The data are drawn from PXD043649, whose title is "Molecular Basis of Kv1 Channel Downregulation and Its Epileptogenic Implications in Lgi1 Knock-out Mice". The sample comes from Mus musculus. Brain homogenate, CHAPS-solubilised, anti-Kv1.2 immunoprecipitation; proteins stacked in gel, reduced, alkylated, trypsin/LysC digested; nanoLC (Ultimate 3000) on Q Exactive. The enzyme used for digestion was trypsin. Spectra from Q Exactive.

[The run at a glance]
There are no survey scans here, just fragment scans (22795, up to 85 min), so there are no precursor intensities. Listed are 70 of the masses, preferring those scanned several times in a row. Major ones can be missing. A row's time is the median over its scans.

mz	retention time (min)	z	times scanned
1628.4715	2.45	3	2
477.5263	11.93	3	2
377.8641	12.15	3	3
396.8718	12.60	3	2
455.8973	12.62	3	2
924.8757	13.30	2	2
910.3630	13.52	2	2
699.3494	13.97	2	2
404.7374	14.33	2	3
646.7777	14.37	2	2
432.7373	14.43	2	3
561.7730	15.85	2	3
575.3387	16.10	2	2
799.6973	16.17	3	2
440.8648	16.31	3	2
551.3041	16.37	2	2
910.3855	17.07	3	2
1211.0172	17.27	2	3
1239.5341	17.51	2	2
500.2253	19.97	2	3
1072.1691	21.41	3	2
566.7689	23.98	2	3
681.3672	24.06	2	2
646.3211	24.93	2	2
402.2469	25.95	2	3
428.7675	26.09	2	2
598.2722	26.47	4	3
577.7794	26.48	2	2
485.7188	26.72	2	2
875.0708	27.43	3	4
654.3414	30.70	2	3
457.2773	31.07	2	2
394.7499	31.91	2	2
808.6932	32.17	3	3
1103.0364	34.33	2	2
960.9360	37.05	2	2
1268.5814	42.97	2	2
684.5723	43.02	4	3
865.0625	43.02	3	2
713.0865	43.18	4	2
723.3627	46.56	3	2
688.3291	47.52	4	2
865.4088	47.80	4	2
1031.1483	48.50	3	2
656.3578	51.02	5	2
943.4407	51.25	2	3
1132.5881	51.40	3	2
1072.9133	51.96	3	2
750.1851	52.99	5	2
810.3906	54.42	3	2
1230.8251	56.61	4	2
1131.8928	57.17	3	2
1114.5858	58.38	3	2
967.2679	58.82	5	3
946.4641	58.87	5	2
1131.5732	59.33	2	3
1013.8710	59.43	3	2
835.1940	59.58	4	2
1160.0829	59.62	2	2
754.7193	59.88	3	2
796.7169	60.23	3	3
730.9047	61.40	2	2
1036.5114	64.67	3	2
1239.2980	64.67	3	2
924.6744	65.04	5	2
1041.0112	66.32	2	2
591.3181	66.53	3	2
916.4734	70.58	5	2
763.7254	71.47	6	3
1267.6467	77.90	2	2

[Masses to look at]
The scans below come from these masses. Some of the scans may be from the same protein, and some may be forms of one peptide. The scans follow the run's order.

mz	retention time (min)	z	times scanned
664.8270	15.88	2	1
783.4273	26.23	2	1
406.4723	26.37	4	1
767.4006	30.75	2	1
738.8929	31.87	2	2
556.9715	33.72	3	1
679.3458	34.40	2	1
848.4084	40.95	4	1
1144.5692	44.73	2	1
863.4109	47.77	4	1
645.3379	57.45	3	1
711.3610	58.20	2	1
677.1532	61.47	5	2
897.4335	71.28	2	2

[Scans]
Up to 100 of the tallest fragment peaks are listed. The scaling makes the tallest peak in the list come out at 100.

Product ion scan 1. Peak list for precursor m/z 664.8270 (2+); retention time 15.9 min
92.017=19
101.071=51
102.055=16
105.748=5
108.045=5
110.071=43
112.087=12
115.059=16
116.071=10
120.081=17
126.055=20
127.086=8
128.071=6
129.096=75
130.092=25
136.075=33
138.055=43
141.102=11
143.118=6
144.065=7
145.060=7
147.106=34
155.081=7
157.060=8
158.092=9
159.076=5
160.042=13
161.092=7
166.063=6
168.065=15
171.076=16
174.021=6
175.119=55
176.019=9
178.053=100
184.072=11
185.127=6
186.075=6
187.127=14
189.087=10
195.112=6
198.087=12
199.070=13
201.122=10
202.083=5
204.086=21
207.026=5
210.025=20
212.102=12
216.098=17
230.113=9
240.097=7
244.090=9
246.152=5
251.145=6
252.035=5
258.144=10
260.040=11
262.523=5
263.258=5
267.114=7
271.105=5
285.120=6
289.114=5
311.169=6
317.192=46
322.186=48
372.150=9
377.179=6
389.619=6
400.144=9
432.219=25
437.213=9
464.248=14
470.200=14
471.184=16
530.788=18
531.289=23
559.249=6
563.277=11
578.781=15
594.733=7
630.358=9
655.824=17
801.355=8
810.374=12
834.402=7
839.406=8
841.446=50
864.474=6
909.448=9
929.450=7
Proposed peptide: QSSNAPNVVN(+0.98)AAR
Confidence in the match: 99%
Matched peaks: 101.071 = a1; 112.087 = imm. R-NH3; 158.092 = y1-NH3; 175.119 = y1; 198.087 = b2-H2O; 199.070 = b2-NH3; 216.098 = b2; 246.152 = y2; 271.105 = int SSN-H2O; 285.120 = b3-H2O; 289.114 = int SSN; 311.169 = int PNV; 317.192 = y3; 400.144 = b4-NH3; 432.219 = y4; 470.200 = b5-H2O; 471.184 = b5-NH3; 531.289 = y5; 630.358 = y6; 655.824 = p-H2O 2+; 841.446 = y8

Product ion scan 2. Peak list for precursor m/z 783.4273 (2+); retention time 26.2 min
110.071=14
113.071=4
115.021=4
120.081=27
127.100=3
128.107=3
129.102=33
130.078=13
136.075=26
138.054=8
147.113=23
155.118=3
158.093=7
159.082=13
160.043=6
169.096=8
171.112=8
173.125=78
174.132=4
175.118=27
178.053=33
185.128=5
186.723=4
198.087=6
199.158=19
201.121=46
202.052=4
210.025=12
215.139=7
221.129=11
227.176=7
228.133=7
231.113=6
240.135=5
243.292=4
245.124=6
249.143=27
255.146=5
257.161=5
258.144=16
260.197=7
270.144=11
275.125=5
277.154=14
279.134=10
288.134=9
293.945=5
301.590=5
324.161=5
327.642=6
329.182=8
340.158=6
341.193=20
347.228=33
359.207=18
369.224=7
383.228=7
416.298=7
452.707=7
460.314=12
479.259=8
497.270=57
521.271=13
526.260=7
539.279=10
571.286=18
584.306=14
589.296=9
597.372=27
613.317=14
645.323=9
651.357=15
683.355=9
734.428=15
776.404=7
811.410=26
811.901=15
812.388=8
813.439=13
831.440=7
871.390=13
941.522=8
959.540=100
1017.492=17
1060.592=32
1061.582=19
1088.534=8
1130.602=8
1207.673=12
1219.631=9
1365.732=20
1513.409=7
Proposed peptide: SLGTFTPQHHISLK
Confidence in the match: 99%
Matched peaks: 110.071 = imm. H; 120.081 = imm. F; 129.102 = y1-H2O; 147.113 = y1; 201.121 = b2; 240.135 = b3-H2O; 258.144 = b3; 260.197 = y2; 347.228 = y3; 460.314 = y4; 589.296 = b6-H2O; 597.372 = y5; 613.317 = int PQHHI; 645.323 = b12-NH3 2+; 683.355 = y12 2+; 734.428 = y6; 941.522 = y8-H2O; 959.540 = y8; 1060.592 = y9; 1088.534 = b10-H2O; 1207.673 = y10; 1219.631 = b11; 1365.732 = y12

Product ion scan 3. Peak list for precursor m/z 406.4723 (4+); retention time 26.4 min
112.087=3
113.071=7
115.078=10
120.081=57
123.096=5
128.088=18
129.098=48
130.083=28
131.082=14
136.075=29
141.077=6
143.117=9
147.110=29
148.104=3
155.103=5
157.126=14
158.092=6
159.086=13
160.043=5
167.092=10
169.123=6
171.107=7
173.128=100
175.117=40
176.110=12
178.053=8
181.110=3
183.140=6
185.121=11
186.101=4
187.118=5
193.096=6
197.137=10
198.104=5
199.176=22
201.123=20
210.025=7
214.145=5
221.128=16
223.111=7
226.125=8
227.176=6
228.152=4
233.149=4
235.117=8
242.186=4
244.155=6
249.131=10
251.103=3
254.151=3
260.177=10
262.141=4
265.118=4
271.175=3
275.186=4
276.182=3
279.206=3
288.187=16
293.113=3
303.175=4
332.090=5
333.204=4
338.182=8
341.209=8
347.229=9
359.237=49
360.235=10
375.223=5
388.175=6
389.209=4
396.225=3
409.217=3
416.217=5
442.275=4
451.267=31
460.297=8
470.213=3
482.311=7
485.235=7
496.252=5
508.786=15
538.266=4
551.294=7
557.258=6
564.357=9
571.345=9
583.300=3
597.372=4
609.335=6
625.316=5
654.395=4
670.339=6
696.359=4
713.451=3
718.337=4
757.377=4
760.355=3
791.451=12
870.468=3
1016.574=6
Proposed peptide: SLGTFTPQH(+57.02)HISLK
Confidence in the match: 25%
Could also be: SLGTFTPQHH(+57.02)ISLK - 15%
Matched peaks (top candidate): 120.081 = imm. F; 173.128 = a2; 201.123 = b2; 242.186 = y2-H2O; 338.182 = int HIS; 347.229 = y3; 396.225 = y6 2+; 451.267 = int HISL; 508.786 = y8 2+; 557.258 = int PQH(+57.02)H; 597.372 = y5; 670.339 = int PQH(+57.02)HI; 757.377 = int PQH(+57.02)HIS; 791.451 = y6

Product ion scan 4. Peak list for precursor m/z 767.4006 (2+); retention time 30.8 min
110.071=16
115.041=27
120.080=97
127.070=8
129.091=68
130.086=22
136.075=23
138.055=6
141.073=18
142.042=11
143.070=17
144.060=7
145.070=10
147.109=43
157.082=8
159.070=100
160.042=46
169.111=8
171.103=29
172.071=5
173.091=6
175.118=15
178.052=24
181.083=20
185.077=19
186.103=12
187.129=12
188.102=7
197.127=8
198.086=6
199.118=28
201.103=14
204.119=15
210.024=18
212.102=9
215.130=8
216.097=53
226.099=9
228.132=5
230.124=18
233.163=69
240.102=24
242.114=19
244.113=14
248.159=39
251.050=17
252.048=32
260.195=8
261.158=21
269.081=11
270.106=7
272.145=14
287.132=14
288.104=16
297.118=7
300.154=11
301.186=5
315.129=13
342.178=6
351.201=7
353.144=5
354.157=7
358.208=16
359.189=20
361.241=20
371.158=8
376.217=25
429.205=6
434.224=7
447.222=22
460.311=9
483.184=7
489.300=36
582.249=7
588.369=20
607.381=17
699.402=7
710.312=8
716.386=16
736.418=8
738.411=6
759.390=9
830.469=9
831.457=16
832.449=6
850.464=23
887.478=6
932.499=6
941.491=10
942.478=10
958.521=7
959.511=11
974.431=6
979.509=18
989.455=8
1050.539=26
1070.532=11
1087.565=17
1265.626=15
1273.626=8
Proposed peptide: FLE(+57.02)QQNQVLETK
Confidence in the match: 40%
Matched peaks: 120.080 = imm. F; 130.086 = y1-NH3; 233.163 = a2; 248.159 = y2; 261.158 = b2; 342.178 = int NQV; 359.189 = y3-H2O; 447.222 = b3; 699.402 = y6-H2O; 831.457 = y7; 941.491 = y8-H2O; 942.478 = y8-NH3; 959.511 = y8; 1070.532 = y9-NH3; 1087.565 = y9; 1273.626 = y10

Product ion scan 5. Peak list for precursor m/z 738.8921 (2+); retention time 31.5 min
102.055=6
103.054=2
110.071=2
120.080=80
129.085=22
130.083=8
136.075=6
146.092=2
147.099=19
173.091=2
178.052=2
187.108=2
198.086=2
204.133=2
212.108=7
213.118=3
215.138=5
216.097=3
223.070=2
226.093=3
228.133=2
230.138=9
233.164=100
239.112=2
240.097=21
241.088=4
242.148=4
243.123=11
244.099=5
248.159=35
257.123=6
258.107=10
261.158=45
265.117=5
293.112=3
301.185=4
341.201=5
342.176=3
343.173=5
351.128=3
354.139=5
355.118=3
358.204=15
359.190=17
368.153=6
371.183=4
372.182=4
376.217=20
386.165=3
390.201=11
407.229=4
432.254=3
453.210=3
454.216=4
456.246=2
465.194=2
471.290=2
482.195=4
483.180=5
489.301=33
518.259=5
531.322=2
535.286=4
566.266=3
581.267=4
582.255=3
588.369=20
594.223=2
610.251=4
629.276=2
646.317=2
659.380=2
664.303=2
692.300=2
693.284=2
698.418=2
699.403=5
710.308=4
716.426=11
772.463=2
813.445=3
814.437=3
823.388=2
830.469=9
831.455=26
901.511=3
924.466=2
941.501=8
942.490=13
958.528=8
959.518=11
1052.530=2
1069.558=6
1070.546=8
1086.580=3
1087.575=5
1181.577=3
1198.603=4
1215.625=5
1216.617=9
Proposed peptide: FLEQQNQVLQTK isolated at M+1
Confidence in the match: 90%
Matched peaks: 102.055 = imm. E; 120.080 = imm. F; 130.083 = y1-NH3; 228.133 = int QV; 233.164 = a2; 240.097 = int EQ-H2O; 242.148 = int LQ; 248.159 = y2; 257.123 = int QQ; 258.107 = int EQ; 261.158 = b2; 342.176 = int NQV; 358.204 = y3-H2O; 359.190 = y3-NH3; 368.153 = int EQQ-H2O; 376.217 = y3; 386.165 = int EQQ; 390.201 = b3; 407.229 = y7-NH3 2+; 471.290 = y4-H2O; 489.301 = y4; 518.259 = b4; 535.286 = y9-NH3 2+; 588.369 = y5; 646.317 = b5; 698.418 = y6-H2O; 699.403 = y6-NH3; 716.426 = y6; 813.445 = y7-NH3; 830.469 = y7; 941.501 = y8-NH3; 958.528 = y8; 1069.558 = y9-NH3; 1086.580 = y9; 1087.575 = y9 iso1; 1198.603 = y10-NH3; 1215.625 = y10

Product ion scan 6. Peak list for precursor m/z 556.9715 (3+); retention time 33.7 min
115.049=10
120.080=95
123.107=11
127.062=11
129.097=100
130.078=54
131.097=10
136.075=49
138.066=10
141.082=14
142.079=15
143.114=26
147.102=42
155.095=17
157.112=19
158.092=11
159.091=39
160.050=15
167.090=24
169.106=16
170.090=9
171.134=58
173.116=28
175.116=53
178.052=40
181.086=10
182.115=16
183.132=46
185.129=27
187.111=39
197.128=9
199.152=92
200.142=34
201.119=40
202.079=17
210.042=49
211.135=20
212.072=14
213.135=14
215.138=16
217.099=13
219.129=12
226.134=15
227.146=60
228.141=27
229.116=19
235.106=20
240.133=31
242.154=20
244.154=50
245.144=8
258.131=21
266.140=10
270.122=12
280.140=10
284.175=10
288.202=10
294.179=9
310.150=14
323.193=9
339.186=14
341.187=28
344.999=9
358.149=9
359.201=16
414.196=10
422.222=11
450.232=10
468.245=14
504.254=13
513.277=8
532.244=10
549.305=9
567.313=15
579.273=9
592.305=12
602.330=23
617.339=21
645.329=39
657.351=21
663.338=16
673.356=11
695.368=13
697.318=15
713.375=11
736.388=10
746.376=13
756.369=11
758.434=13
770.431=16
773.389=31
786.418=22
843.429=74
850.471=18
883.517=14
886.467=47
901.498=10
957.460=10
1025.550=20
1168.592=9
Proposed peptide: EKVEVQLPELYH(+57.02)K
Confidence in the match: 25%
Could also be: EKVEVQLPELYHK(+57.02) - 10%
Matched peaks (top candidate): 136.075 = imm. Y; 240.133 = b2-H2O; 341.187 = y2; 422.222 = y6 2+; 468.245 = b4-H2O; 504.254 = y3; 567.313 = b5-H2O; 617.339 = y4; 695.368 = b6-H2O; 713.375 = b6; 746.376 = y5; 770.431 = y12 2+; 843.429 = y6

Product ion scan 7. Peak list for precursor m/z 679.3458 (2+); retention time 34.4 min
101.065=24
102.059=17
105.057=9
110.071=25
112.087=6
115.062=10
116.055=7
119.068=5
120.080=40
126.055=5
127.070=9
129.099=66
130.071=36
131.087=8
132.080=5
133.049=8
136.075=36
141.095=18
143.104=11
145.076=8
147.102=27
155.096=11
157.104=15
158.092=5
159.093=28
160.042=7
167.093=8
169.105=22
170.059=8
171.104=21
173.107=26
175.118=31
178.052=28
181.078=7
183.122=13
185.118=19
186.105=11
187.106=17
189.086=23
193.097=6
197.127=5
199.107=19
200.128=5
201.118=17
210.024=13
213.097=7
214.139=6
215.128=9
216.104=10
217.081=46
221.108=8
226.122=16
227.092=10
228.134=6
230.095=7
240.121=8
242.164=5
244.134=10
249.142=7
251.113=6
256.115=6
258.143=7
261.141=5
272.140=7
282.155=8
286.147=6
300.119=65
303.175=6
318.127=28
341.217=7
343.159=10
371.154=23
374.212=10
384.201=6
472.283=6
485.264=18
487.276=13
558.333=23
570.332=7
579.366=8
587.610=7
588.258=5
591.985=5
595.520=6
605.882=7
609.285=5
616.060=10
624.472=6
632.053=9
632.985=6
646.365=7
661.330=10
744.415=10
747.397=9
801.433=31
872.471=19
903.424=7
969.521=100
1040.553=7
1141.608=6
Proposed peptide: SETAPAGWALAQR
Confidence in the match: 99%
Matched peaks: 112.087 = imm. R-NH3; 158.092 = y1-NH3; 159.093 = imm. W; 175.118 = y1; 189.086 = a2; 217.081 = b2; 286.147 = y2-NH3; 300.119 = b3-H2O; 303.175 = y2; 318.127 = b3; 371.154 = b4-H2O; 374.212 = y3; 485.264 = y9 2+; 558.333 = y5; 744.415 = y6; 801.433 = y7; 872.471 = y8; 969.521 = y9; 1040.553 = y10; 1141.608 = y11

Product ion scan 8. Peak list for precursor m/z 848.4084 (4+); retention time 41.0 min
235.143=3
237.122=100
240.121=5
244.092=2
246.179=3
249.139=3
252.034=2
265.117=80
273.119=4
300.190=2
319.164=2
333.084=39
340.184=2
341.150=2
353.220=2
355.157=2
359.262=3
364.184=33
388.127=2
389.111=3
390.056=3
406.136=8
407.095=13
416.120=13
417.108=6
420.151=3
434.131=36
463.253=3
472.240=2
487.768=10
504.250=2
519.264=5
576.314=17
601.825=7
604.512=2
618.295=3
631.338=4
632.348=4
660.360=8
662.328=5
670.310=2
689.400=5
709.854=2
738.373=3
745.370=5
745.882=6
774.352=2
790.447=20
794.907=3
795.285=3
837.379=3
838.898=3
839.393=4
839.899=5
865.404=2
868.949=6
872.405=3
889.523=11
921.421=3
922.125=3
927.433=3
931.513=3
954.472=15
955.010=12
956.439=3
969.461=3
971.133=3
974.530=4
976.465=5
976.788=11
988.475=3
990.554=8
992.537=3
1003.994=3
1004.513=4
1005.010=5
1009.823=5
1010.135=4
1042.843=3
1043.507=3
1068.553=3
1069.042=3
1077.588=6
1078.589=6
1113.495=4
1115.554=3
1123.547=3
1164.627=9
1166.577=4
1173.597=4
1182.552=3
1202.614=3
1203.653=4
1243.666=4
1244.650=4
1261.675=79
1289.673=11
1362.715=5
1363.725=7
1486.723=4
Proposed peptide: TYVVTGNM(+15.99)GSN(+0.98)DKVGDFVATDLDTGRPSTTVR
Confidence in the match: 30%
Could also be: TYVVTGN(+0.98)M(+15.99)GSNDKVGDFVATDLDTGRPSTTVR - 30%; TYVVTGNM(+15.99)GSNDKVGDFVATDLDTGRPSTTVR isolated at M+1 - 25%
Matched peaks (top candidate): 237.122 = a2; 265.117 = b2; 273.119 = int TGN; 300.190 = int VVT; 364.184 = b3; 406.136 = int NM(+15.99)GS; 420.151 = int TGNM(+15.99); 463.253 = b4; 487.768 = y9 2+; 601.825 = y11 2+; 660.360 = y6; 709.854 = y13 2+; 745.370 = y14 2+; 794.907 = y15 2+; 921.421 = b9-H2O; 954.472 = y18 2+; 974.530 = y9; 976.788 = y28 3+; 1003.994 = y19 2+; 1009.823 = y29 3+; 1042.843 = y30 3+

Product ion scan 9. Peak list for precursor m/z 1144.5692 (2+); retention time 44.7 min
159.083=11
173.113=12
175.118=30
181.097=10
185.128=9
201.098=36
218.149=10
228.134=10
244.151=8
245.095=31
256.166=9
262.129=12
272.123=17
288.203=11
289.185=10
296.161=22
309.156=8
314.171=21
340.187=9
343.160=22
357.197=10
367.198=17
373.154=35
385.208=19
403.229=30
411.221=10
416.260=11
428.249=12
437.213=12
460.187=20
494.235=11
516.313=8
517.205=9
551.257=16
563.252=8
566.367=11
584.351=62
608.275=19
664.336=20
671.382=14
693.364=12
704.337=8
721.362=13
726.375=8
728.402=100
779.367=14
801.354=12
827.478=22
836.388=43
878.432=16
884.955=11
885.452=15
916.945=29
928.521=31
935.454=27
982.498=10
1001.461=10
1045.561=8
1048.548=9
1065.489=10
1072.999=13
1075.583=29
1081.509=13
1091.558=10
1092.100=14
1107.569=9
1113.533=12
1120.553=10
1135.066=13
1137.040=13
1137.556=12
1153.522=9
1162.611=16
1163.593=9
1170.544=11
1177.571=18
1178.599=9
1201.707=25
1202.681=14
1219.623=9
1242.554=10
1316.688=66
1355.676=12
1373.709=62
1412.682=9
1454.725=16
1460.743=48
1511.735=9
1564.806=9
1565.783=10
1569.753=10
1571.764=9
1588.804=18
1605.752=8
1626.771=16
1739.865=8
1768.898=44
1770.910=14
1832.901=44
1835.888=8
Proposed peptide: EALAAPM(+15.99)QSGPGSFTVGSPAQLR
Confidence in the match: 99%
Matched peaks: 175.118 = y1; 256.166 = int ALA; 288.203 = y2; 296.161 = b3-H2O; 314.171 = b3; 367.198 = b4-H2O; 373.154 = int PM(+15.99)Q; 385.208 = b4; 416.260 = y3; 460.187 = int PM(+15.99)QS; 517.205 = int PM(+15.99)QSG; 584.351 = y5; 671.382 = y6; 728.402 = y7; 827.478 = y8; 884.955 = y18-CH4SO 2+; 885.452 = y18-CH4SO 2+ iso1; 916.945 = y18 2+; 928.521 = y9; 1075.583 = y10; 1162.611 = y11; 1219.623 = y12; 1316.688 = y13; 1373.709 = y14; 1460.743 = y15; 1571.764 = y16-NH3; 1588.804 = y16; 1768.898 = y18-CH4SO; 1832.901 = y18

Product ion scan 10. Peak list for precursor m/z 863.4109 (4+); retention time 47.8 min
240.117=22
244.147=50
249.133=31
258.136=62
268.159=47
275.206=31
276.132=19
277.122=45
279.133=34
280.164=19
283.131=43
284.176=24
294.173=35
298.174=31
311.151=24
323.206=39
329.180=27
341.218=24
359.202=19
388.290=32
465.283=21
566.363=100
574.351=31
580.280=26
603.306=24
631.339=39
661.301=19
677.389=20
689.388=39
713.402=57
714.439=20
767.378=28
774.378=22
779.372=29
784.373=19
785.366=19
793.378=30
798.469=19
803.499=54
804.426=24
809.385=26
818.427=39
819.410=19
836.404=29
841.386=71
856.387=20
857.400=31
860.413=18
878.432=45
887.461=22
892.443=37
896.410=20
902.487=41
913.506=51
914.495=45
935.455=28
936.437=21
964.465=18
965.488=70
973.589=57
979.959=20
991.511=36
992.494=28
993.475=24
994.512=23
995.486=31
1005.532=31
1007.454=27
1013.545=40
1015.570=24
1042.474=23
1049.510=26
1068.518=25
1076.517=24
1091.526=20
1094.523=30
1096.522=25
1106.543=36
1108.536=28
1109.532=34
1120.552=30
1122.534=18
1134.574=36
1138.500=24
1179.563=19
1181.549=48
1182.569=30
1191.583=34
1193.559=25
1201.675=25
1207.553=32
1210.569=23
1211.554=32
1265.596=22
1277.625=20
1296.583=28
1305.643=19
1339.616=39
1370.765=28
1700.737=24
Proposed peptide: VPTISITSFHSQSSYISSDNDSEFEDADIKK isolated at M+3
Confidence in the match: 65%
Could also be: VPTISITSFHSQSSYISSDN(+0.98)DSEFEDADIKK isolated at M+2 - 20%; VPTISITSFHSQ(+0.98)SSYISSDNDSEFEDADIKK isolated at M+2 - 5%
Matched peaks (top candidate): 275.206 = y2; 280.164 = b3-H2O; 298.174 = b3; 388.290 = y3; 574.351 = y5; 689.388 = y6; 809.385 = b15-H2O 2+; 818.427 = y7; 965.488 = y8; 1076.517 = b20 2+; 1094.523 = y9; 1181.549 = y10; 1296.583 = y11

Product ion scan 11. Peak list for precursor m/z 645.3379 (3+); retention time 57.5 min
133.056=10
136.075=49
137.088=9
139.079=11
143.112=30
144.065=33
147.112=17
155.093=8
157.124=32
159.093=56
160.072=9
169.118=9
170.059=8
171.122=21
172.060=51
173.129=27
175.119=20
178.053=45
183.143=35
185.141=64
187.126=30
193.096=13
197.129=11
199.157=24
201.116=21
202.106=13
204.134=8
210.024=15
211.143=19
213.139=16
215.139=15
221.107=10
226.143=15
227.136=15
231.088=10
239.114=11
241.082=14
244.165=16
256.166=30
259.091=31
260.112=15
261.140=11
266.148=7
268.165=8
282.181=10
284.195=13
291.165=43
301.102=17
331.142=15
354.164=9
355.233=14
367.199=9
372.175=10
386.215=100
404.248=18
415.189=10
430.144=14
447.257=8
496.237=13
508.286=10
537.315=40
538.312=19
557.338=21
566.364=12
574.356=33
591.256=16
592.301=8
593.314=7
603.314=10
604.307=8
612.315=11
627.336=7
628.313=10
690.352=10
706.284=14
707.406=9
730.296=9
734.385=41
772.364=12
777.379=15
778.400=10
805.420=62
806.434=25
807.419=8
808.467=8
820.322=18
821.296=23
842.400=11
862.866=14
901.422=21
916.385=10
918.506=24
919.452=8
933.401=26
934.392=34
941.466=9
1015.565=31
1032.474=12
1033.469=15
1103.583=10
Proposed peptide: IGVGAM(+15.99)TWSPLAC(+57.02)GIISGK
Confidence in the match: 98%
Matched peaks: 147.112 = y1; 159.093 = imm. W; 204.134 = y2; 282.181 = int PLA; 284.195 = int GII; 291.165 = y3; 331.142 = int C(+57.02)GI; 404.248 = y4; 508.286 = y10 2+; 557.338 = y6-NH3; 574.356 = y6; 612.315 = int PLAC(+57.02)GI; 628.313 = b7-H2O; 734.385 = y7; 805.420 = y8; 901.422 = b9-H2O; 918.506 = y9; 1015.565 = y10

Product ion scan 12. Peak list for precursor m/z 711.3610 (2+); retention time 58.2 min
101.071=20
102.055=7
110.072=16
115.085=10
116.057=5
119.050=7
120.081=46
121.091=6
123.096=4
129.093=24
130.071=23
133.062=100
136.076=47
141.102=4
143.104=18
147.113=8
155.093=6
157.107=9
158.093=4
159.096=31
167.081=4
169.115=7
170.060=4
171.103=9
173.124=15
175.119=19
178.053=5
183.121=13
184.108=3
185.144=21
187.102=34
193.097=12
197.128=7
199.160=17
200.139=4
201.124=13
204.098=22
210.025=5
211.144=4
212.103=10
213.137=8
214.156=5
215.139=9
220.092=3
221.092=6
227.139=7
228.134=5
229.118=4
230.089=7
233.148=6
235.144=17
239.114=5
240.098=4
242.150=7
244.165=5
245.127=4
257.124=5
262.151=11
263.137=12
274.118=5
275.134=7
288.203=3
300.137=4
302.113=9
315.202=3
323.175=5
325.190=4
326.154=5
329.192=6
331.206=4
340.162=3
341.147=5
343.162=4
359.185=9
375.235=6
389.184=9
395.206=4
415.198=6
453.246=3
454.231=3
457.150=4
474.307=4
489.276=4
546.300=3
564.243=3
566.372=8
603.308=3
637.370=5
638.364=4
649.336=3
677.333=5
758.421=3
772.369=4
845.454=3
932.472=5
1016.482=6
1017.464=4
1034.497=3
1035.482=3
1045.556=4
Proposed peptide: YVN(+0.98)WIQQTIAAN
Confidence in the match: 98%
Matched peaks: 101.071 = imm. Q; 133.062 = y1; 136.076 = imm. Y; 204.098 = y2; 235.144 = a2; 245.127 = b2-H2O; 257.124 = y3-H2O; 263.137 = b2; 275.134 = y3; 415.198 = int N(+0.98)WI; 489.276 = y5; 564.243 = b4; 649.336 = a5; 677.333 = b5; 1016.482 = b8-H2O; 1017.464 = b8-NH3; 1034.497 = b8

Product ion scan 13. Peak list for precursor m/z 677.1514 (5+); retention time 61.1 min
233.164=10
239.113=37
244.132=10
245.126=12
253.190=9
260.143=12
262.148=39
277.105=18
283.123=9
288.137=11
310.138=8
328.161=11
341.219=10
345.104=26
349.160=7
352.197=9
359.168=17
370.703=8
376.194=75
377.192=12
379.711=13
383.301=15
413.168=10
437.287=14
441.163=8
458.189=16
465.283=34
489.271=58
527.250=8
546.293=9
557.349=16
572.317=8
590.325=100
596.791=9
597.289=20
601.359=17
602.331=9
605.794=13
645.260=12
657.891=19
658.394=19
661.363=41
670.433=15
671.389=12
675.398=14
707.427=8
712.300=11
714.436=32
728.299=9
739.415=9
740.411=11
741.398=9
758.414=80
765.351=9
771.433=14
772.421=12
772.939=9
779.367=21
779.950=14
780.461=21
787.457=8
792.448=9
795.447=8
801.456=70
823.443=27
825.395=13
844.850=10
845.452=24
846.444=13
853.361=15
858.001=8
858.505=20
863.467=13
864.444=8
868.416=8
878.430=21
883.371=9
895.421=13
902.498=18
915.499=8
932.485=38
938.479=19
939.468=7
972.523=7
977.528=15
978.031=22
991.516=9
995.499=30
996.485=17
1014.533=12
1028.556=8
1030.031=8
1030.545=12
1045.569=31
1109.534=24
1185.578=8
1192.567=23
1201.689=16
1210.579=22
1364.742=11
Proposed peptide: IITHPNFNGNTLDNDIMLIK(+72.02)LSSPATLNSR
Confidence in the match: 40%
Matched peaks: 239.113 = int TH; 245.126 = y2-NH3; 262.148 = y2; 345.104 = int DND; 349.160 = int HPN; 352.197 = int ITH; 359.168 = y3-NH3; 370.703 = y7-H2O 2+; 376.194 = y3; 379.711 = y7 2+; 437.287 = a4; 458.189 = int LDND; 465.283 = b4; 489.271 = y4; 572.317 = y5-H2O; 590.325 = y5; 596.791 = b11-NH3 2+; 661.363 = y6; 740.411 = y7-H2O; 741.398 = y7-NH3; 758.414 = y7; 795.447 = a7; 823.443 = b7; 825.395 = b15-NH3 2+; 845.452 = y8; 846.444 = b22 3+; 858.505 = y15 2+; 932.485 = y9; 1028.556 = y10-NH3; 1030.545 = y18 2+; 1045.569 = y10; 1192.567 = b11-NH3

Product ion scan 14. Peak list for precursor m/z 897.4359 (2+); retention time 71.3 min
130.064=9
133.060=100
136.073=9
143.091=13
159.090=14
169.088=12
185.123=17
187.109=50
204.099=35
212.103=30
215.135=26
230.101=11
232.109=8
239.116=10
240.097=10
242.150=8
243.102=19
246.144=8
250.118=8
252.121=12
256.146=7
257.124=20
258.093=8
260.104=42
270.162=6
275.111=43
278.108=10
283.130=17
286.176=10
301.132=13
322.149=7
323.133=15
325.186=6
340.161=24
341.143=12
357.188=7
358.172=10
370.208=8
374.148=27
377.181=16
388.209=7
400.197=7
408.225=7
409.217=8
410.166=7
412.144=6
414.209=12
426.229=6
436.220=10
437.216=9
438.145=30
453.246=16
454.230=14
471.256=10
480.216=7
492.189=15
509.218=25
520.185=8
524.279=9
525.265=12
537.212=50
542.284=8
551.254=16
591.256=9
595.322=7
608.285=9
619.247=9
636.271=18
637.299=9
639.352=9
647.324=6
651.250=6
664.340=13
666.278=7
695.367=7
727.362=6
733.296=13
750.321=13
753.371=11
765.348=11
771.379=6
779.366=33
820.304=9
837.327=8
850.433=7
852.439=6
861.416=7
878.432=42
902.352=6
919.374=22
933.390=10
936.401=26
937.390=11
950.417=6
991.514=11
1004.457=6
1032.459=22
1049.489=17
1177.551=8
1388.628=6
Compared with scan 12, the neutral mass is about 372.15 Da heavier. Recurring here: scan 12's y1 and y2. Shifted by that mass: that scan's b4 to 936.401 (b7 here), b5 to 1049.489 (b8 here).
Proposed peptide: VC(+57.02)NYVNWIQQTIAAN
Confidence in the match: 99%
Matched peaks: 133.060 = y1; 136.073 = imm. Y; 159.090 = imm. W; 204.099 = y2; 232.109 = a2; 257.124 = y3-H2O; 260.104 = b2; 286.176 = int TIA; 340.161 = int QQT-H2O; 358.172 = int QQT; 370.208 = y4-H2O; 374.148 = b3; 377.181 = int NYV; 400.197 = int VNW; 438.145 = int C(+57.02)NY; 471.256 = y5-H2O; 509.218 = a4; 520.185 = b4-NH3; 537.212 = b4; 608.285 = a5; 619.247 = b5-NH3; 636.271 = b5; 727.362 = y7-H2O; 733.296 = b6-NH3; 750.321 = b6; 919.374 = b7-NH3; 936.401 = b7; 1032.459 = b8-NH3; 1049.489 = b8; 1177.551 = b9; 1388.628 = b11-H2O

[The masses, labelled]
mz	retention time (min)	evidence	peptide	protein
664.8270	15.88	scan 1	QSSNAPNVVN(+0.98)AAR	Kcnab1
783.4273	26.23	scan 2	SLGTFTPQHHISLK	Kcnab1
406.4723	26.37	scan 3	SLGTFTPQH(+57.02)HISLK (only a guess)	Kcnab1, if the peptide is right
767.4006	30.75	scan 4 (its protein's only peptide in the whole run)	FLE(+57.02)QQNQVLETK (only a guess)	Krt72 (or a close relative), a contaminant, if the peptide is right (rests on one peptide)
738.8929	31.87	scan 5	FLEQQNQVLQTK isolated at M+1	KRT1 of Homo sapiens (or a close relative), a contaminant
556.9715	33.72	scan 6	EKVEVQLPELYH(+57.02)K (only a guess)	Kcnab1, if the peptide is right
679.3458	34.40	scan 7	SETAPAGWALAQR	Wnk2
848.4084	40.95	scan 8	TYVVTGNM(+15.99)GSN(+0.98)DKVGDFVATDLDTGRPSTTVR (modification uncertain)	DSG1 of Homo sapiens, a contaminant
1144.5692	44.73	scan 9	EALAAPM(+15.99)QSGPGSFTVGSPAQLR	Wnk2
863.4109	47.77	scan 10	VPTISITSFHSQSSYISSDNDSEFEDADIKK isolated at M+3 (uncertain)	Wnk2
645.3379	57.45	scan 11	IGVGAM(+15.99)TWSPLAC(+57.02)GIISGK	Kcnab1
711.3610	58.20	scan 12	YVN(+0.98)WIQQTIAAN	Trypsin (P00761) of Sus scrofa, a contaminant
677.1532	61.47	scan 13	IITHPNFNGNTLDNDIMLIK(+72.02)LSSPATLNSR (only a guess)	Trypsin (P00761) of Sus scrofa, a contaminant, if the peptide is right
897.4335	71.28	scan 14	VC(+57.02)NYVNWIQQTIAAN	Trypsin (P00761) of Sus scrofa, a contaminant

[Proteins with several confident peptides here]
- Scans 1, 2 and 11: 3 peptides of Voltage-gated potassium channel subunit beta-1 (Kcnab1, P63143). These scans cover residues 25-37, 49-62 and 270-288 of its 401 residues. Scans 3 and 6 may belong here too.
- Scans 7, 9 and 10: 3 peptides of Serine/threonine-protein kinase WNK2 (Wnk2, Q3UH66). These scans cover residues 1570-1582, 1644-1666 and 1810-1840 of its 2149 residues.
- Scans 12 and 14: 2 peptides of Trypsin (P00761, Sus scrofa), a common contaminant. These scans cover residues 217-231 of its 231 residues. Scan 13 may belong here too.